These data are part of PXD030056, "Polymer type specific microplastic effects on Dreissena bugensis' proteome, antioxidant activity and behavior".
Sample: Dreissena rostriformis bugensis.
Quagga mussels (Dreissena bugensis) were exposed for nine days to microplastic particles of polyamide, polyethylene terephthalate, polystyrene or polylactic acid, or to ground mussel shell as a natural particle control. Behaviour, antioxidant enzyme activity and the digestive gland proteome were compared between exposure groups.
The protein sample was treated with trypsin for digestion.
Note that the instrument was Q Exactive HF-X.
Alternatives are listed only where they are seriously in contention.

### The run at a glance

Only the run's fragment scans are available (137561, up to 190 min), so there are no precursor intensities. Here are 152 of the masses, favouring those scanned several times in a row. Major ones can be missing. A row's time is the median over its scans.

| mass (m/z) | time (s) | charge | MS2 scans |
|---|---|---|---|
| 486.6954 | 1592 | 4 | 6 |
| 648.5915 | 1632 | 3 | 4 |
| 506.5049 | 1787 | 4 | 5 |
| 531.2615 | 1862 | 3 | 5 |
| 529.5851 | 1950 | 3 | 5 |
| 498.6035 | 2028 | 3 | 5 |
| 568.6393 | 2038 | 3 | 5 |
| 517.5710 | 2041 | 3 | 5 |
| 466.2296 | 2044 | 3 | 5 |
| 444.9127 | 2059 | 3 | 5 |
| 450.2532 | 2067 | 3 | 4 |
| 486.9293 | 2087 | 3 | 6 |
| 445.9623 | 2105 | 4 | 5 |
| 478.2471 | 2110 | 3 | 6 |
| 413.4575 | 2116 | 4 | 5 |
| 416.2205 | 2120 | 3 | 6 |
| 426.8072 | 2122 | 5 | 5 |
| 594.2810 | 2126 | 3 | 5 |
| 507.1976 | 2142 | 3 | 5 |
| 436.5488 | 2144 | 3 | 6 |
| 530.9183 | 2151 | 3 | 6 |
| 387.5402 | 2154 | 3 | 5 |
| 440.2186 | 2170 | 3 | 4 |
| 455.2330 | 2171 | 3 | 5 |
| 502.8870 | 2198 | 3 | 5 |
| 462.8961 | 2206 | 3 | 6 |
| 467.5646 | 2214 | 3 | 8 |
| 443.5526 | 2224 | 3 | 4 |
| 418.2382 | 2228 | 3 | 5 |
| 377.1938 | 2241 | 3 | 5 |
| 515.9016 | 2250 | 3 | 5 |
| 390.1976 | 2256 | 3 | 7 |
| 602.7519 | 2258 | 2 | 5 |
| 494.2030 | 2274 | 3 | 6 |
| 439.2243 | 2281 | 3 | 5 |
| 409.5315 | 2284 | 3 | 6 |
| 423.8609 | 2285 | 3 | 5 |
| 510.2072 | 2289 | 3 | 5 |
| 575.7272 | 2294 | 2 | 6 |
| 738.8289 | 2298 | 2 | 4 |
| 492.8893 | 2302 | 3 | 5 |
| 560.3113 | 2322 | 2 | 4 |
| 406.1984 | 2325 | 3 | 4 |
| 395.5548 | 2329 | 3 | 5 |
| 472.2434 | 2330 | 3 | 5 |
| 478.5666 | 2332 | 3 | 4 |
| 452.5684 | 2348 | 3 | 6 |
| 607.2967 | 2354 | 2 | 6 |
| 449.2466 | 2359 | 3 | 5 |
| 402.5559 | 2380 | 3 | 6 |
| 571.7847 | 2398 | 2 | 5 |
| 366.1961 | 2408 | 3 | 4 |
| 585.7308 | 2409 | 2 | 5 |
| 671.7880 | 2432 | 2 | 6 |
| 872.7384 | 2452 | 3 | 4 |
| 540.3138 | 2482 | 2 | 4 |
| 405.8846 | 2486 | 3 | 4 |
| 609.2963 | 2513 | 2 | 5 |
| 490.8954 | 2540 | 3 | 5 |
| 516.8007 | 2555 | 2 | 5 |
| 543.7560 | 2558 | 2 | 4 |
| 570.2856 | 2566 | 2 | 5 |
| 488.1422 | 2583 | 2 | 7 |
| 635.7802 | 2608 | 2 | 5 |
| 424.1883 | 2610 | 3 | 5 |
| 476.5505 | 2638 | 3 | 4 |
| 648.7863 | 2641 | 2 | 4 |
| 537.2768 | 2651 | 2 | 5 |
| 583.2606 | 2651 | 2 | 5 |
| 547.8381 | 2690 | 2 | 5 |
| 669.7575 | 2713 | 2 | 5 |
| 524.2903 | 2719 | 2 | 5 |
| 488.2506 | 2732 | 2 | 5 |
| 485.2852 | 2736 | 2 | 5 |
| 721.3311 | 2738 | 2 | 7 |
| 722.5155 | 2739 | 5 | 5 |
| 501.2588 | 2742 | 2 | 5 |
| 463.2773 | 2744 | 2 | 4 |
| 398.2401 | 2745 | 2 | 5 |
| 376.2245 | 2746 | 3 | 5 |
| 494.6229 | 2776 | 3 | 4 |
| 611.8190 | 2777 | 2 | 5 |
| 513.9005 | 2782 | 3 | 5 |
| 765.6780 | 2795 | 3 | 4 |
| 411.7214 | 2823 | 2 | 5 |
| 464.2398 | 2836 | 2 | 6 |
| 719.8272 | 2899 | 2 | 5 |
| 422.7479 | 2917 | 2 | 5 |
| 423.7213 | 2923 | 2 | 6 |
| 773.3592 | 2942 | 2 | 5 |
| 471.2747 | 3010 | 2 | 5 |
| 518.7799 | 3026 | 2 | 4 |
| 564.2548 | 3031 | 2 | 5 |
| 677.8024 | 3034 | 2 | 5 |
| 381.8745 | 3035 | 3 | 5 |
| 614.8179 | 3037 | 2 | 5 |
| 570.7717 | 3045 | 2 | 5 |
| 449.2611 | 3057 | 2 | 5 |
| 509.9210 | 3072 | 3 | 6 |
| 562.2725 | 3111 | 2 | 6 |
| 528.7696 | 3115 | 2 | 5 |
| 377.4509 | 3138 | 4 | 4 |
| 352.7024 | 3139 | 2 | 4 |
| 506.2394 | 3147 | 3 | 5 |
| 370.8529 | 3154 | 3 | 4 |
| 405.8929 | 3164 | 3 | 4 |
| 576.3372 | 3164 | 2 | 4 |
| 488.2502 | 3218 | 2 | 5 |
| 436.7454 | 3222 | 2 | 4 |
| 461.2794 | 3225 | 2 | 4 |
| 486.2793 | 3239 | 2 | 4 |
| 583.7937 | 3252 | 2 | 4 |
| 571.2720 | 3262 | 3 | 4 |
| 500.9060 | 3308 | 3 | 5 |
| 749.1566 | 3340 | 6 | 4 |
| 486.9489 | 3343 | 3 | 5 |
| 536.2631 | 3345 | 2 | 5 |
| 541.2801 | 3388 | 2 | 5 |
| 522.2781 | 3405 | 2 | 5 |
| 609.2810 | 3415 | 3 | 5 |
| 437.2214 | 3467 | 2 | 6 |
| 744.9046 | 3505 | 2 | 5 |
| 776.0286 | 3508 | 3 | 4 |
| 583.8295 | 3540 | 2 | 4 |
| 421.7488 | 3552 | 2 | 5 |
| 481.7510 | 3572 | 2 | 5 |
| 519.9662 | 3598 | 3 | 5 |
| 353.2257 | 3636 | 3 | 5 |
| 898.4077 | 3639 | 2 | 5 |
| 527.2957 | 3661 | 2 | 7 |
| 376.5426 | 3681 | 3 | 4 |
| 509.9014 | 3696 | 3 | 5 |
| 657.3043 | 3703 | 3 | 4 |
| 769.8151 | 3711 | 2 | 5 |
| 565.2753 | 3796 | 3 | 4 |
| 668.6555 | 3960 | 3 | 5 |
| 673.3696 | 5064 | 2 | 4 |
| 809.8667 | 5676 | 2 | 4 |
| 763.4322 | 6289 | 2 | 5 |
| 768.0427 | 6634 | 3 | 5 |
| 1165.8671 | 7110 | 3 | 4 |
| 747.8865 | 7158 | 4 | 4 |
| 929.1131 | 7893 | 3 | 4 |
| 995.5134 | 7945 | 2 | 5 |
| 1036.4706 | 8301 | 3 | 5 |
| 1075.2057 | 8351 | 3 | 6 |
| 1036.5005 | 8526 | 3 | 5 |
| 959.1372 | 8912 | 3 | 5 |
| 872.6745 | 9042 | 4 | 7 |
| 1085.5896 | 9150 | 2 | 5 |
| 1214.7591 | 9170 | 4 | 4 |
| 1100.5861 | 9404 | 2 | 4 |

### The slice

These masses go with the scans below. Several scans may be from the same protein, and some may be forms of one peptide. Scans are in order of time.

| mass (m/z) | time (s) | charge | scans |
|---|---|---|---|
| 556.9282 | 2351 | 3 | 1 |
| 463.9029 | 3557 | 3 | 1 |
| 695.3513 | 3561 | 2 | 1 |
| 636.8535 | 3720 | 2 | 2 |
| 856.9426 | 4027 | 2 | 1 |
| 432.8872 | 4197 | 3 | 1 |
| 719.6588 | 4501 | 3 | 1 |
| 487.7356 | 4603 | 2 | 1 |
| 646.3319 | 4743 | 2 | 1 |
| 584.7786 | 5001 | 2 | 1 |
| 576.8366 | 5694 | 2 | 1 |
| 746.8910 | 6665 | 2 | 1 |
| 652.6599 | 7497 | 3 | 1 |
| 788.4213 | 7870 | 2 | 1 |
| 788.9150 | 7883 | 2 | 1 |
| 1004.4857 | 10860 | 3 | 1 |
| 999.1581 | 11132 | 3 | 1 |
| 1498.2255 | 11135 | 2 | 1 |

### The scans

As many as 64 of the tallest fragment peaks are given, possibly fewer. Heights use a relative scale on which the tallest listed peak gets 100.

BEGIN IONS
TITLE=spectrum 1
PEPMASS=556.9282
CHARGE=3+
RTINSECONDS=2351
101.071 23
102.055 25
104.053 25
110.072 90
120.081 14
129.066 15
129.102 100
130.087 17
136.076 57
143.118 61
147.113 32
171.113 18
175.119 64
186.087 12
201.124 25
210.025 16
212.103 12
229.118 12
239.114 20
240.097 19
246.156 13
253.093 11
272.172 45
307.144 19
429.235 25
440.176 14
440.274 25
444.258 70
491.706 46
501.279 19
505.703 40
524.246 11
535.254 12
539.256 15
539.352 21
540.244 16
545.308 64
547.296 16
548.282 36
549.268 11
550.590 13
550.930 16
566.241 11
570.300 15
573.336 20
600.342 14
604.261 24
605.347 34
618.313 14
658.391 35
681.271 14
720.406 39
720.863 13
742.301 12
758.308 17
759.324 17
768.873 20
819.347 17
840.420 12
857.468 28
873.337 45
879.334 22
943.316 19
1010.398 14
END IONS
Match: MPEREDDHLTPATR with an M+1 precursor
Match probability: 90%
Source protein: DUF4200 domain-containing protein (DPMN_010210, A0A9D4N2U0, Dreissena polymorpha)
Marked peaks: y1 175.119, y4 444.258, y5 545.308, y6 658.391, y13++ 768.873, b6 758.308, b7 873.337, b8 1010.398, b8++ 505.703, b10-NH3++ 604.261, p-H2O+++ 550.590, p-NH3+++ 550.930, internal PEREDD 742.301, imm. E 102.055, imm. M 104.053, imm. H 110.072

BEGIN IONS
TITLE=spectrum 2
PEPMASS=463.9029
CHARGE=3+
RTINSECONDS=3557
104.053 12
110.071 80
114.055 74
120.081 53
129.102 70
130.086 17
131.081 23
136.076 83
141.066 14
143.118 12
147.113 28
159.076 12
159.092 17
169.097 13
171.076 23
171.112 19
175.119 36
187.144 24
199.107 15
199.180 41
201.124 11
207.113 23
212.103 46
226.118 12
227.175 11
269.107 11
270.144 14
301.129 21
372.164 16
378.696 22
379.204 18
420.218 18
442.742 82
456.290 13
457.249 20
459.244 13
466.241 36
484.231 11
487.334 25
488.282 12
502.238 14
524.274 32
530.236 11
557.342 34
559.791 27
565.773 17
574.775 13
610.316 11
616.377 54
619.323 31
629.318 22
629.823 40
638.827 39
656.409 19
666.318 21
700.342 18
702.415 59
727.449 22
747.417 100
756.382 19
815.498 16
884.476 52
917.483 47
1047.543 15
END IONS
Match: (ac)-AGTAYHMEALRK
Match probability: 99%
Source protein: Uncharacterized protein (DPMN_027040, A0A9D4RE16, Dreissena polymorpha)
Marked peaks: y1 147.113, y4 487.334, y5 616.377, y6 747.417, y7 884.476, y7++ 442.742, y8 1047.543, y8++ 524.274, y9++ 559.791, y10++ 610.316, y11++ 638.827, b1 114.055, b2 171.076, y1-H2O 129.102, y1-NH3 130.086, y11-H2O++ 629.823, internal GT-CO 131.081, internal GT-H2O 141.066, internal GT 159.076, internal HM 269.107, internal YH 301.129, internal AYH 372.164, imm. M 104.053, imm. H 110.071, imm. Y 136.076

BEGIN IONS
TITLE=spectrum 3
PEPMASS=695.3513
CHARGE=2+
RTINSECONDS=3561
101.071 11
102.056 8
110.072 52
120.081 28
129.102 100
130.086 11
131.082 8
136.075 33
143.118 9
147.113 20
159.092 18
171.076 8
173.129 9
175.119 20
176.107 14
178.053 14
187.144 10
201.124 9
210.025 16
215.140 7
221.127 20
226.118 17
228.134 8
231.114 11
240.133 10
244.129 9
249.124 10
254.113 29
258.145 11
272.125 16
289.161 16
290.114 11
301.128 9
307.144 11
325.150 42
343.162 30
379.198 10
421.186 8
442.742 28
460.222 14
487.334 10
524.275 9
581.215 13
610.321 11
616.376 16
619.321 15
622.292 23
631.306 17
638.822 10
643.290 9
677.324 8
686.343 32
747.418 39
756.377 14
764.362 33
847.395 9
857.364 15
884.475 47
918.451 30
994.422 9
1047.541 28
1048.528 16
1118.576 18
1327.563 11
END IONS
Same neutral mass as scan 2, at another charge and at about the same time. Recurring here: that scan's y5, y6, y7, y7++, y8, y8++, y10++ and y11++.
Match: (ac)-AGTAYHMEALRK
Match probability: 99%
Source protein: Uncharacterized protein (DPMN_027040, A0A9D4RE16, Dreissena polymorpha)
Marked peaks: y1 147.113, y4 487.334, y5 616.376, y6 747.418, y7 884.475, y7++ 442.742, y8 1047.541, y8++ 524.275, y9 1118.576, y10++ 610.321, y11++ 638.822, b2 171.076, b3 272.125, b4 343.162, b6 643.290, b11++ 622.292, y1-H2O 129.102, y1-NH3 130.086, b3-H2O 254.113, b4-H2O 325.150, a3 244.129, p-H2O++ 686.343, internal YH 301.128, imm. E 102.056, imm. H 110.072, imm. Y 136.075

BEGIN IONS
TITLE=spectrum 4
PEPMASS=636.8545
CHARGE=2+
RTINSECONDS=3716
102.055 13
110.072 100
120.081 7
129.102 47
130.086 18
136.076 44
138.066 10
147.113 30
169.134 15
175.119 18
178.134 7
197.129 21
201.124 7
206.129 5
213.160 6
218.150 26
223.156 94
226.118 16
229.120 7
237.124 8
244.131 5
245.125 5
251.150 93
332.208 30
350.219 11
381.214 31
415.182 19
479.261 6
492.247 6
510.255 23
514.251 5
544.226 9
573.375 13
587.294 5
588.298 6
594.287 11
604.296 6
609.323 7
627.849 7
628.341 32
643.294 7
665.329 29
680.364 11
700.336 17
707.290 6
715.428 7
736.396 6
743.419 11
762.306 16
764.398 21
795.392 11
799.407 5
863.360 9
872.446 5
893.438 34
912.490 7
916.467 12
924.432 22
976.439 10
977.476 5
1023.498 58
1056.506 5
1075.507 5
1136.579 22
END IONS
Match: HLVEDAVKYAK
Match probability: 90%
Source protein: Transaldolase (DPMN_053772, A0A9D4HP54, Dreissena polymorpha)
Marked peaks: y1 147.113, y2 218.150, y3 381.214, b2 251.150, b3 350.219, b4 479.261, b5 594.287, b6 665.329, b7 764.398, y1-H2O 129.102, y1-NH3 130.086, y2-NH3 201.124, b3-H2O 332.208, a2 223.156, a7 736.396, p-H2O++ 627.849, p-NH3++ 628.341, internal LV 213.160, internal VE 229.120, internal VEDA 415.182, imm. E 102.055, imm. H 110.072, imm. Y 136.076

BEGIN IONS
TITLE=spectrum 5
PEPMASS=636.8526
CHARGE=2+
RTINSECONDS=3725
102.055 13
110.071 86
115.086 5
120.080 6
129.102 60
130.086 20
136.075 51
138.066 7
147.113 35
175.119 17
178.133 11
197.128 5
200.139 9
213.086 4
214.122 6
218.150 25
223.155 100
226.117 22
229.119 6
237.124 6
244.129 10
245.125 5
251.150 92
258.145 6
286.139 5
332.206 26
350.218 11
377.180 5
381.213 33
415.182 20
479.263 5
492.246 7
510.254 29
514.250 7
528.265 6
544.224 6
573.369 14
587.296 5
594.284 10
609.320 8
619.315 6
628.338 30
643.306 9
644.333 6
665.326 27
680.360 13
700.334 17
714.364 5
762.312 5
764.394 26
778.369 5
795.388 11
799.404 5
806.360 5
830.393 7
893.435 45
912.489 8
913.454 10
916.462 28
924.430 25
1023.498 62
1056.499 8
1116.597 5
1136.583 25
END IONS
The same precursor as scan 4 and at about the same time. The peaks in common include scan 4's b3, b4, b5, b6, b7, y1, y2 and y3.
Match: HLVEDAVKYAK
Match probability: 99%
Source protein: Transaldolase (DPMN_053772, A0A9D4HP54, Dreissena polymorpha)
Marked peaks: y1 147.113, y2 218.150, y3 381.213, b2 251.150, b3 350.218, b4 479.263, b5 594.284, b6 665.326, b7 764.394, y1-H2O 129.102, y1-NH3 130.086, y2-H2O 200.139, b3-H2O 332.206, a2 223.155, p-NH3++ 628.338, internal VE 229.119, internal DAV 286.139, internal VEDA 415.182, imm. E 102.055, imm. H 110.071, imm. Y 136.075

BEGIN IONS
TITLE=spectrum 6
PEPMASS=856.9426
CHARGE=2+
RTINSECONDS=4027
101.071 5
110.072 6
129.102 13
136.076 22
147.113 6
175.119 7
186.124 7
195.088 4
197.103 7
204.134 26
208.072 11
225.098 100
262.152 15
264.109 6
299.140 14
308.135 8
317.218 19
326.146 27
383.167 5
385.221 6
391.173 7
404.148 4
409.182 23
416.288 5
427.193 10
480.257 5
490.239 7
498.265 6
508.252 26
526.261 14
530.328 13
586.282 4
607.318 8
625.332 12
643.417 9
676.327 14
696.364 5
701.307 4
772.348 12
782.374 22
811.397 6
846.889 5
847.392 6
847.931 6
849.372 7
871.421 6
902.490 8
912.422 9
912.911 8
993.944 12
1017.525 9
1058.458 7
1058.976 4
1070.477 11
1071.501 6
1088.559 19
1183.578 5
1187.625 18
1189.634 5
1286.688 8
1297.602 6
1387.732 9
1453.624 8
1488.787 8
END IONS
Match: SHTTVVADSGDINVIGK
Match probability: 99%
Source protein: Transaldolase (DPMN_053772, A0A9D4HP54, Dreissena polymorpha)
Marked peaks: y1 147.113, y2 204.134, y3 317.218, y4 416.288, y5 530.328, y6 643.417, y9 902.490, y10 1017.525, y11 1088.559, y12 1187.625, y13 1286.688, y14 1387.732, y15 1488.787, b2 225.098, b3 326.146, b4 427.193, b5 526.261, b6 625.332, b7 696.364, b8 811.397, b11 1070.477, b13 1297.602, y1-H2O 129.102, y2-H2O 186.124, b3-H2O 308.135, b4-H2O 409.182, b5-H2O 508.252, b6-H2O 607.318, a2 197.103, a5 498.265, p-H2O++ 847.931, imm. H 110.072

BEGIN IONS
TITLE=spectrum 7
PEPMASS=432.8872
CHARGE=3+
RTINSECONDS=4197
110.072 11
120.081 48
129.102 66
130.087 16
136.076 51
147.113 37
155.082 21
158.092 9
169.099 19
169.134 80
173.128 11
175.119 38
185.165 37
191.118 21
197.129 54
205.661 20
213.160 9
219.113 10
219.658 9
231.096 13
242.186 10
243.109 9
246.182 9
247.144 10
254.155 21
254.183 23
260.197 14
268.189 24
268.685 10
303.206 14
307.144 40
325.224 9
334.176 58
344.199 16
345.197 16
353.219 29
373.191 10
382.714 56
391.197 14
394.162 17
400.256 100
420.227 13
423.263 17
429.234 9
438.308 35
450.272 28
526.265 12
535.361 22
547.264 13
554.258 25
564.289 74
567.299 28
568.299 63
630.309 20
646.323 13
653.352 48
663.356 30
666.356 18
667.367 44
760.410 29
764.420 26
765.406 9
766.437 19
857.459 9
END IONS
Match: KFDYLDDPGVK
Match probability: 99%
Source protein: Transaldolase (DPMN_053772, A0A9D4HP54, Dreissena polymorpha)
Marked peaks: y1 147.113, y2 246.182, y3 303.206, y4 400.256, y6 630.309, b3 391.197, b4 554.258, b5++ 334.176, y1-H2O 129.102, y1-NH3 130.087, y6-NH3++ 307.144, b3-H2O 373.191, a4 526.265, imm. F 120.081, imm. Y 136.076
Probably mixed in: LKVPPPVNQFR (3+, m/z 432.26): y1 175.119, b2 242.186, b4 438.308, b5 535.361, y4 564.289, y5 663.356, y6 760.410, y7 857.459

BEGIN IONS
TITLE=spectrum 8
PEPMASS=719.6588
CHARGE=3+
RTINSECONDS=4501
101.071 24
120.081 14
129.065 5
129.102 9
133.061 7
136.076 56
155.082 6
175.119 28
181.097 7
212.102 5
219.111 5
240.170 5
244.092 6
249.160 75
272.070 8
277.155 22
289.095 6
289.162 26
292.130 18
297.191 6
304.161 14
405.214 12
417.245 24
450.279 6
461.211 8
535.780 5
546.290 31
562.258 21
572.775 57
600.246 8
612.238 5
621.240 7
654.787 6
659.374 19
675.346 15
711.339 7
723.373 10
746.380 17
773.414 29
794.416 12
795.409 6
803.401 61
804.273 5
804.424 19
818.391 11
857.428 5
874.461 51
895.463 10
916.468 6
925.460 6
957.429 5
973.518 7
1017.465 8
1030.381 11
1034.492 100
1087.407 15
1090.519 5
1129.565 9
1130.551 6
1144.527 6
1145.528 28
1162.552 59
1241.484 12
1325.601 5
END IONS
Match: DQC(cam)DREPEGPGIGALTGDNR
Match probability: 99%
Source protein: Choline/carnitine acyltransferase domain-containing protein (DPMN_058790, A0A9D4HFV6, Dreissena polymorpha)
Marked peaks: y1 175.119, y2 289.162, y4 461.211, y5 562.258, y6 675.346, y7 746.380, y8 803.401, y9 916.468, y10 973.518, y11++ 535.780, y18++ 957.429, b2 244.092, b8 1030.381, b9 1087.407, b11 1241.484, b11++ 621.240, b11-H2O++ 612.238, internal GPG 212.102, imm. Q 101.071

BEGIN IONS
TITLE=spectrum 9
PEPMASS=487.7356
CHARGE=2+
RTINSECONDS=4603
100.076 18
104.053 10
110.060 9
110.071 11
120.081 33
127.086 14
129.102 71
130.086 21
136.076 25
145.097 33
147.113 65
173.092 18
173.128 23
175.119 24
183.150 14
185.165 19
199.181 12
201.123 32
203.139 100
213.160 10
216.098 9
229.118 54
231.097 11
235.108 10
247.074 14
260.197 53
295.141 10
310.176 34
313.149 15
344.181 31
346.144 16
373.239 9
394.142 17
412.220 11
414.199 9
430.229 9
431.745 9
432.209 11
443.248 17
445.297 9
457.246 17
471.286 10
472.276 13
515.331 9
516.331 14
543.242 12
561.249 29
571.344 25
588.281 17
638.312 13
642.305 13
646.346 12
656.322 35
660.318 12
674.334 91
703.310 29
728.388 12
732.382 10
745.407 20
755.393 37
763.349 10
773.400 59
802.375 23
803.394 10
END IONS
Match: ATVDMFYK
Match probability: 95%
Source protein: Uncharacterized protein (DPMN_075818, A0A9D3YHJ1, Dreissena polymorpha)
Marked peaks: y1 147.113, y2 310.176, y3 457.246, y4 588.281, y5 703.310, y6 802.375, b2 173.092, y1-H2O 129.102, y1-NH3 130.086, a2 145.097, internal VDM 346.144, internal DMF 394.142, imm. M 104.053, imm. F 120.081, imm. Y 136.076

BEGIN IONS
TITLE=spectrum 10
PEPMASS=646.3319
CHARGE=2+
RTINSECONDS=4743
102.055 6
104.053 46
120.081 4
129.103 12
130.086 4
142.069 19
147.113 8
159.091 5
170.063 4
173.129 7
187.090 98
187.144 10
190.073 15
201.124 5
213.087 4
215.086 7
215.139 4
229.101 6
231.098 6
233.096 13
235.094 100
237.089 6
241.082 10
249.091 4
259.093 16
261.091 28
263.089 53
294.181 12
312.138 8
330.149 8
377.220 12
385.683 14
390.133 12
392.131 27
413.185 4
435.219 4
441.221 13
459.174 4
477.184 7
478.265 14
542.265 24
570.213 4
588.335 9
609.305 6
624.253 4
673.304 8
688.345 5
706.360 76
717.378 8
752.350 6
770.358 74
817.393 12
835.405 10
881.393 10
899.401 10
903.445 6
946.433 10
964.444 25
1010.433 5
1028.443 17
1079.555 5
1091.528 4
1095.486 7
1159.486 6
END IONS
Match: LSSTWEGIEAAK
Match probability: 90%
Source protein: Transaldolase (DPMN_053772, A0A9D4HP54, Dreissena polymorpha)
Marked peaks: y1 147.113, y6 588.335, y7 717.378, y10 1091.528, b2 201.124, y1-H2O 129.103, y1-NH3 130.086, a2 173.129, imm. E 102.055, imm. W 159.091
Probably mixed in: MMEEPMTM(ox)FK (2+, m/z 645.76): b2 263.089, y2 294.181, b3 392.131, y4 542.265, y5 673.304, y6 770.358, y7 899.401, y8 1028.443, y9 1159.486

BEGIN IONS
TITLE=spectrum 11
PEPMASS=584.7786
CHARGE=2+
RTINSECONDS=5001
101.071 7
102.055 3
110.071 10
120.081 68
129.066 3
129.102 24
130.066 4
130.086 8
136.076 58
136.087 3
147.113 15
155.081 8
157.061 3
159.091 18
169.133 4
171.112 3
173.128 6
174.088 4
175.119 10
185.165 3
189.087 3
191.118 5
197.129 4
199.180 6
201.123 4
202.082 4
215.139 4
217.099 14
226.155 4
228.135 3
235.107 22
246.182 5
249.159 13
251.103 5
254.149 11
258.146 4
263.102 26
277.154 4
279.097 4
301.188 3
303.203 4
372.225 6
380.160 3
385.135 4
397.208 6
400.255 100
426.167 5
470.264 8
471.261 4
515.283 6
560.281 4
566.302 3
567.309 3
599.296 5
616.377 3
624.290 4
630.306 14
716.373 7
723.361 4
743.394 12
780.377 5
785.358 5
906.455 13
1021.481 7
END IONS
Relative to scan 7, the neutral mass is about 128.10 Da lighter. Shared peaks include scan 7's y1, y2, y3, y4 and y6. Moved by the same mass: scan 7's b3 to 263.102 (b2 here), b4 to 426.167 (b3 here).
Match: FDYLDDPGVK
Match probability: 99%
Source protein: Transaldolase (DPMN_053772, A0A9D4HP54, Dreissena polymorpha)
Marked peaks: y1 147.113, y2 246.182, y3 303.203, y4 400.255, y5 515.283, y5++ 258.146, y6 630.306, y7 743.394, y8 906.455, y9 1021.481, b2 263.102, b3 426.167, y1-H2O 129.102, y1-NH3 130.086, a2 235.107, internal PG 155.081, internal YL-CO 249.159, internal DY-CO 251.103, internal PGV 254.149, internal YL 277.154, internal DY 279.097, internal DDPG 385.135, imm. F 120.081, imm. Y 136.076

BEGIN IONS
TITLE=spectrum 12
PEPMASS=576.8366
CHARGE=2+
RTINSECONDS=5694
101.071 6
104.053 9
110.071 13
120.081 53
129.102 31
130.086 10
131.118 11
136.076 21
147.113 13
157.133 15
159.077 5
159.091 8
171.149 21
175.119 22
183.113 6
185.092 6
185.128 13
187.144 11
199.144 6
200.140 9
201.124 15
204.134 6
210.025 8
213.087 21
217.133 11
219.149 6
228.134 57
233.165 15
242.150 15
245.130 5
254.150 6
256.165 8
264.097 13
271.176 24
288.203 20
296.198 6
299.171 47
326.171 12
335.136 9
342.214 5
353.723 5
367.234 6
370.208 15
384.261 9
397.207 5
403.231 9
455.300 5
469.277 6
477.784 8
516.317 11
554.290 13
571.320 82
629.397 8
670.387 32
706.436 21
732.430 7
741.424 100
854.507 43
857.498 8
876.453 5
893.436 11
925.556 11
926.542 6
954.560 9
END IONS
Match: GGLAIAVPGEIR
Match probability: 90%
Source protein: Uncharacterized protein (DPMN_075818, A0A9D3YHJ1, Dreissena polymorpha)
Marked peaks: y1 175.119, y2 288.203, y5 571.320, y6 670.387, y7 741.424, y8 854.507, b3 228.134, b4 299.171, y2-NH3 271.176, y5-NH3 554.290, a3 200.140, internal LA-CO 157.133, internal LA 185.128, internal GLA 242.150, internal VPG 254.150, internal AIA 256.165, internal PGEI 397.207

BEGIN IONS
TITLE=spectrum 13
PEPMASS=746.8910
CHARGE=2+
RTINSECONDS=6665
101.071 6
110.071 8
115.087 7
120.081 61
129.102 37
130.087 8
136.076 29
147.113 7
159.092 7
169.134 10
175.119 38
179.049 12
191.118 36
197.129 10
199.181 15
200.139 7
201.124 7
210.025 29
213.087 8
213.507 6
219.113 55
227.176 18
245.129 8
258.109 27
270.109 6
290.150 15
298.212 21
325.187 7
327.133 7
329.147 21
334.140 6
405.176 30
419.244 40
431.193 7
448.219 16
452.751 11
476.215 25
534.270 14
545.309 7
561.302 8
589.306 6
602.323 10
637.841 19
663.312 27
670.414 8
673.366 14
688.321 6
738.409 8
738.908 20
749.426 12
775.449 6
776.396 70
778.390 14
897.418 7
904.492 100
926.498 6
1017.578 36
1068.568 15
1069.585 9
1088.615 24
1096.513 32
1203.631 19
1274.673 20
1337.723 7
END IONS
Match: FAADAIKLEDMLR
Match probability: 99%
Source protein: Transaldolase (DPMN_053772, A0A9D4HP54, Dreissena polymorpha)
Marked peaks: y1 175.119, y3 419.244, y4 534.270, y5 663.312, y6 776.396, y7 904.492, y7++ 452.751, y8 1017.578, y9 1088.615, y10 1203.631, y10++ 602.323, y11 1274.673, y11++ 637.841, y12++ 673.366, b2 219.113, b3 290.150, b4 405.176, b5 476.215, a2 191.118, a5 448.219, internal AAD 258.109, internal AADA 329.147, imm. F 120.081

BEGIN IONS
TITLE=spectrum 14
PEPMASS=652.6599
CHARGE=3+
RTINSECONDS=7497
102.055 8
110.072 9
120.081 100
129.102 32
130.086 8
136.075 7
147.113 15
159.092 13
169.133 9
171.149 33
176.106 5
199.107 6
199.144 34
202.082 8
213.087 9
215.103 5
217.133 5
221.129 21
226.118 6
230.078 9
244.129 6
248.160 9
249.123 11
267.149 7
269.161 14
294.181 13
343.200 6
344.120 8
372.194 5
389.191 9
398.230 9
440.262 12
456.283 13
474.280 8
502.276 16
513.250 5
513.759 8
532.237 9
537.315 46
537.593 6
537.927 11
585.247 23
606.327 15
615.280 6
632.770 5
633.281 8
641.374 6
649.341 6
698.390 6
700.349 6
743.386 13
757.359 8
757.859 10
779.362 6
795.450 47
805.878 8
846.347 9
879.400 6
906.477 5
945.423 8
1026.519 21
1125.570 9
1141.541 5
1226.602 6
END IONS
Match: unknown

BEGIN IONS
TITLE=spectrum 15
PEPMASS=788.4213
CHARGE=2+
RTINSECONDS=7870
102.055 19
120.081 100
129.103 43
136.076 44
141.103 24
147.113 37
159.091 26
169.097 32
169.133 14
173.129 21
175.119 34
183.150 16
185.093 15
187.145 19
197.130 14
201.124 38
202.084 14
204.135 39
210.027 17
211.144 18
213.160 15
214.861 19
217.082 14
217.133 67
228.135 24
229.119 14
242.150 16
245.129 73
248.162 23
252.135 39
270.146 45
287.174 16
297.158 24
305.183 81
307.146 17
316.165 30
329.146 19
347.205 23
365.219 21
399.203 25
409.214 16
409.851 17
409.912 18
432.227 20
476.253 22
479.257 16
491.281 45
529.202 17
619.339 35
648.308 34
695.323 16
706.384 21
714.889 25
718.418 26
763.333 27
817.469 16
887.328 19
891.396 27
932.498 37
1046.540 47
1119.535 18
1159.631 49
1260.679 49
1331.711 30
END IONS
Match: FPATLNDVVQSVTGK
Match probability: 99%
Source protein: Uncharacterized protein (DPMN_170187, A0A9D4IBB6, Dreissena polymorpha)
Marked peaks: y1 147.113, y2 204.135, y3 305.183, y5 491.281, y6 619.339, y7 718.418, y8 817.469, y9 932.498, y10 1046.540, y11 1159.631, y12 1260.679, y13 1331.711, y14++ 714.889, b2 245.129, b3 316.165, y1-H2O 129.103, y3-H2O 287.174, y14-NH3++ 706.384, b4-H2O 399.203, a2 217.133, internal PA-CO 141.103, internal PA 169.097, internal VT-CO 173.129, internal VT 201.124, internal LN 228.135, internal PAT-H2O 252.135, internal PAT 270.146, internal NDV 329.146, imm. F 120.081

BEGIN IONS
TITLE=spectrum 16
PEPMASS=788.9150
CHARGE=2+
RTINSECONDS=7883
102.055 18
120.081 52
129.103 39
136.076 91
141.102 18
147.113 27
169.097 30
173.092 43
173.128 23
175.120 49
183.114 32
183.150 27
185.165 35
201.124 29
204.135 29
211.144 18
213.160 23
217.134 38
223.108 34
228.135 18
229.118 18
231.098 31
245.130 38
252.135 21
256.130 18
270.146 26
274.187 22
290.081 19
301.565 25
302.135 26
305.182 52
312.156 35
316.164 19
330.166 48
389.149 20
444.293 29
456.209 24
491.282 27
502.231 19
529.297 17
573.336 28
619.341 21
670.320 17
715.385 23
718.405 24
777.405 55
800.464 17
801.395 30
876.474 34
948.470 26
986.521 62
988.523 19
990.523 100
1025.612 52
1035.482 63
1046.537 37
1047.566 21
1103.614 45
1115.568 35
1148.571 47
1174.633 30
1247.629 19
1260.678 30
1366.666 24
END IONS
Match: FPATLNDVVQSVTGK with an M+1 precursor
Match probability: 75%
Also possible: FPATLN(deam)DVVQSVTGK, probability 10%
The extra dalton could be deamidation or an isotope peak.
Source protein: Uncharacterized protein (DPMN_170187, A0A9D4IBB6, Dreissena polymorpha)
Marked peaks under the best match: y1 147.113, y2 204.135, y3 305.182, y5 491.282, y6 619.341, y7 718.405, y10 1046.537, y12 1260.678, b2 245.130, b3 316.164, y1-H2O 129.103, y8-NH3 800.464, a2 217.134, imm. F 120.081

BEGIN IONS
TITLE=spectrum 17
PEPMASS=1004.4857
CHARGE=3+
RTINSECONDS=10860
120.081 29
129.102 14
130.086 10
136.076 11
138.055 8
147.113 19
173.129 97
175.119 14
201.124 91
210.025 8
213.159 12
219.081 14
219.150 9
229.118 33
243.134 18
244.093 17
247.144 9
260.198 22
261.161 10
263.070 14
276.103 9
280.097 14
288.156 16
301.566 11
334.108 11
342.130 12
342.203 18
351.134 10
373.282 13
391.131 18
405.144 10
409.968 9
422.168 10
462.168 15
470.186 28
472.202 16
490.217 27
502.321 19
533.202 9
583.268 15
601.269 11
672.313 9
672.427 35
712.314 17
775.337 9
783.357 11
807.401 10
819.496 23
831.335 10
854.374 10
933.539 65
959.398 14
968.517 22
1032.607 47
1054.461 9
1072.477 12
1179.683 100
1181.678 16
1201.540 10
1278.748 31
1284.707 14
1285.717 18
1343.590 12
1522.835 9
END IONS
Match: TVSSDPDEQLEAAM(ox)DQVFVNFGLEILK
Match probability: 99%
Source protein: Transaldolase (DPMN_053772, A0A9D4HP54, Dreissena polymorpha)
Marked peaks: y1 147.113, y2 260.198, y3 373.282, y4 502.321, y6 672.427, y7 819.496, y8 933.539, y9 1032.607, y10 1179.683, y11 1278.748, b2 201.124, b3 288.156, b5 490.217, b8 831.335, b9 959.398, b10 1072.477, b11 1201.540, b13 1343.590, y1-H2O 129.102, y1-NH3 130.086, b5-H2O 472.202, b10-H2O 1054.461, a2 173.129, internal AM(ox) 219.081, internal VF-CO 219.150, internal LE 243.134, internal DQ 244.093, internal VF 247.144, internal M(ox)D 263.070, internal AM(ox)D 334.108, internal PDE 342.130, internal M(ox)DQ 391.131, internal AAM(ox)D 405.144, internal AM(ox)DQ 462.168, internal PDEQ 470.186, internal PDEQL 583.268, internal PDEQLE 712.314, imm. F 120.081

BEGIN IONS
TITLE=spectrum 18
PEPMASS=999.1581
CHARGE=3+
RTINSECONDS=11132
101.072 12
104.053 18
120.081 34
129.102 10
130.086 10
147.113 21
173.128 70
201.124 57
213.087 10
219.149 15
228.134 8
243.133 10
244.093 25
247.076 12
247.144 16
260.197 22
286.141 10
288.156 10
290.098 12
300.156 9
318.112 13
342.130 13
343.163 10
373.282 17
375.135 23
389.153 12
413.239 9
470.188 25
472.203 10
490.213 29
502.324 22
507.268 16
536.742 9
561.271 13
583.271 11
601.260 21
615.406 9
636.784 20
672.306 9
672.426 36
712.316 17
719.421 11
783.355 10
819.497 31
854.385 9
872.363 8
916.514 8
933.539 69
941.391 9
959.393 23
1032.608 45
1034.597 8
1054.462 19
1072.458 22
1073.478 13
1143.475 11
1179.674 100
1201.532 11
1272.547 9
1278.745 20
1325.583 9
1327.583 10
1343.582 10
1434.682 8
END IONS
Against scan 17, the neutral mass is about 15.98 Da lighter. Shared peaks include scan 17's y3, y4, y6, y7, y8, y9, y10 and y11.
Match: TVSSDPDEQLEAAMDQVFVNFGLEILK
Match probability: 99%
Source protein: Transaldolase (DPMN_053772, A0A9D4HP54, Dreissena polymorpha)
Marked peaks: y1 147.113, y2 260.197, y3 373.282, y4 502.324, y5 615.406, y6 672.426, y7 819.497, y8 933.539, y9 1032.608, y10 1179.674, y11 1278.745, b2 201.124, b3 288.156, b5 490.213, b9 959.393, b11 1201.532, b12 1272.547, b13 1343.582, y1-H2O 129.102, y1-NH3 130.086, y8-NH3 916.514, b5-H2O 472.203, b9-H2O 941.391, b10-H2O 1054.462, b13-H2O 1325.583, a2 173.128, internal DP 213.087, internal VF-CO 219.149, internal QV 228.134, internal LE 243.133, internal DQ 244.093, internal MD 247.076, internal VF 247.144, internal SSD 290.098, internal GLE 300.156, internal AMD 318.112, internal PDE 342.130, internal DQV 343.163, internal MDQ 375.135, internal GLEI 413.239, internal PDEQ 470.188, internal PDEQL 583.271, internal PDEQLE 712.316, imm. Q 101.072, imm. M 104.053, imm. F 120.081

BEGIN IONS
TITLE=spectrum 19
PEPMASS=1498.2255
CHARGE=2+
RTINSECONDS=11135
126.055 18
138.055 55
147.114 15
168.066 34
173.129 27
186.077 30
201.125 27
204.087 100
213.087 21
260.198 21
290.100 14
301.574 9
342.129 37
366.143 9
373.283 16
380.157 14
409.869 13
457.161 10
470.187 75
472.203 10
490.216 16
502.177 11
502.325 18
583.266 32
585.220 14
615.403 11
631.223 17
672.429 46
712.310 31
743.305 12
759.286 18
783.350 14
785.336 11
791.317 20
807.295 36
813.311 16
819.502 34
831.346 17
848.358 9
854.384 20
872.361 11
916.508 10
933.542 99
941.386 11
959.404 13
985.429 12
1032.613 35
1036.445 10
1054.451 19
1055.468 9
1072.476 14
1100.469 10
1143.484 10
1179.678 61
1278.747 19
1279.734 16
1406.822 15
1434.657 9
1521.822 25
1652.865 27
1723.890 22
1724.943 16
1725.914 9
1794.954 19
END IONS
The same neutral mass as scan 18, in a different charge state and at about the same time. Recurring here: scan 18's y4, y5, y6, y7, y8, y9, y10 and y11.
Match: TVSSDPDEQLEAAMDQVFVNFGLEILK
Match probability: 99%
Source protein: Transaldolase (DPMN_053772, A0A9D4HP54, Dreissena polymorpha)
Marked peaks: y1 147.114, y2 260.198, y3 373.283, y4 502.325, y5 615.403, y6 672.429, y7 819.502, y8 933.542, y9 1032.613, y10 1179.678, y11 1278.747, y12 1406.822, y13 1521.822, y14 1652.865, y15 1723.890, y16 1794.954, b2 201.125, b5 490.216, b8 831.346, b9 959.404, b10 1072.476, y8-NH3 916.508, b5-H2O 472.203, b9-H2O 941.386, b10-NH3 1055.468, a2 173.129, internal DP 213.087, internal SSD 290.100, internal PDE 342.129, internal DPDE 457.161, internal PDEQ 470.187

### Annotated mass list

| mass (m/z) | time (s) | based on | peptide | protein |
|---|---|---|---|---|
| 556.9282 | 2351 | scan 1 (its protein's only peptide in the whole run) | MPEREDDHLTPATR with an M+1 precursor | DUF4200 domain-containing protein (A0A9D4N2U0) (rests on one peptide) |
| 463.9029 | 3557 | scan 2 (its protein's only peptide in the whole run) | (ac)-AGTAYHMEALRK | Uncharacterized protein (A0A9D4RE16) (rests on one peptide) |
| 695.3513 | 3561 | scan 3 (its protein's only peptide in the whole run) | (ac)-AGTAYHMEALRK | Uncharacterized protein (A0A9D4RE16) (rests on one peptide) |
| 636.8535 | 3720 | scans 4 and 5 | HLVEDAVKYAK | Transaldolase (A0A9D4HP54) |
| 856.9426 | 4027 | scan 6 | SHTTVVADSGDINVIGK | Transaldolase (A0A9D4HP54) |
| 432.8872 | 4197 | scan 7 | KFDYLDDPGVK | Transaldolase (A0A9D4HP54) |
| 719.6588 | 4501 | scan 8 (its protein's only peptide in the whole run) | DQC(cam)DREPEGPGIGALTGDNR | Choline/carnitine acyltransferase domain-containing protein (A0A9D4HFV6) (rests on one peptide) |
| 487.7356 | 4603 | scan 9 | ATVDMFYK | Uncharacterized protein (A0A9D3YHJ1) |
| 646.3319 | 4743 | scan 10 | LSSTWEGIEAAK | Transaldolase (A0A9D4HP54) |
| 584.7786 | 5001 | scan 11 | FDYLDDPGVK | Transaldolase (A0A9D4HP54) |
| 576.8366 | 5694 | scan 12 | GGLAIAVPGEIR | Uncharacterized protein (A0A9D3YHJ1) |
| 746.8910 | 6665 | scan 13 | FAADAIKLEDMLR | Transaldolase (A0A9D4HP54) |
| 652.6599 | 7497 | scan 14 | unknown | - |
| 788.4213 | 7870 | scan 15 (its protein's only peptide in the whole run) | FPATLNDVVQSVTGK | Uncharacterized protein (A0A9D4IBB6) (rests on one peptide) |
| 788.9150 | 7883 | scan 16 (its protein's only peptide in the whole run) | FPATLNDVVQSVTGK with an M+1 precursor (uncertain) | Uncharacterized protein (A0A9D4IBB6) (rests on one peptide) |
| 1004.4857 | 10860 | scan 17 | TVSSDPDEQLEAAM(ox)DQVFVNFGLEILK | Transaldolase (A0A9D4HP54) |
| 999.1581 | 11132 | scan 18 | TVSSDPDEQLEAAMDQVFVNFGLEILK | Transaldolase (A0A9D4HP54) |
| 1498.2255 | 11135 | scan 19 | TVSSDPDEQLEAAMDQVFVNFGLEILK | Transaldolase (A0A9D4HP54) |

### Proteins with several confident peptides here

- Scans 4, 5, 6, 7, 10, 11, 13, 17, 18 and 19: 7 peptides of Transaldolase (DPMN_053772, A0A9D4HP54, Dreissena polymorpha). These scans cover residues 19-35, 59-96, 142-153, 204-214 and 314-326 of its 329 residues.
- Scans 9 and 12: 2 peptides of Uncharacterized protein (DPMN_075818, A0A9D3YHJ1, Dreissena polymorpha). These scans cover residues 164-171 and 178-189 of its 630 residues.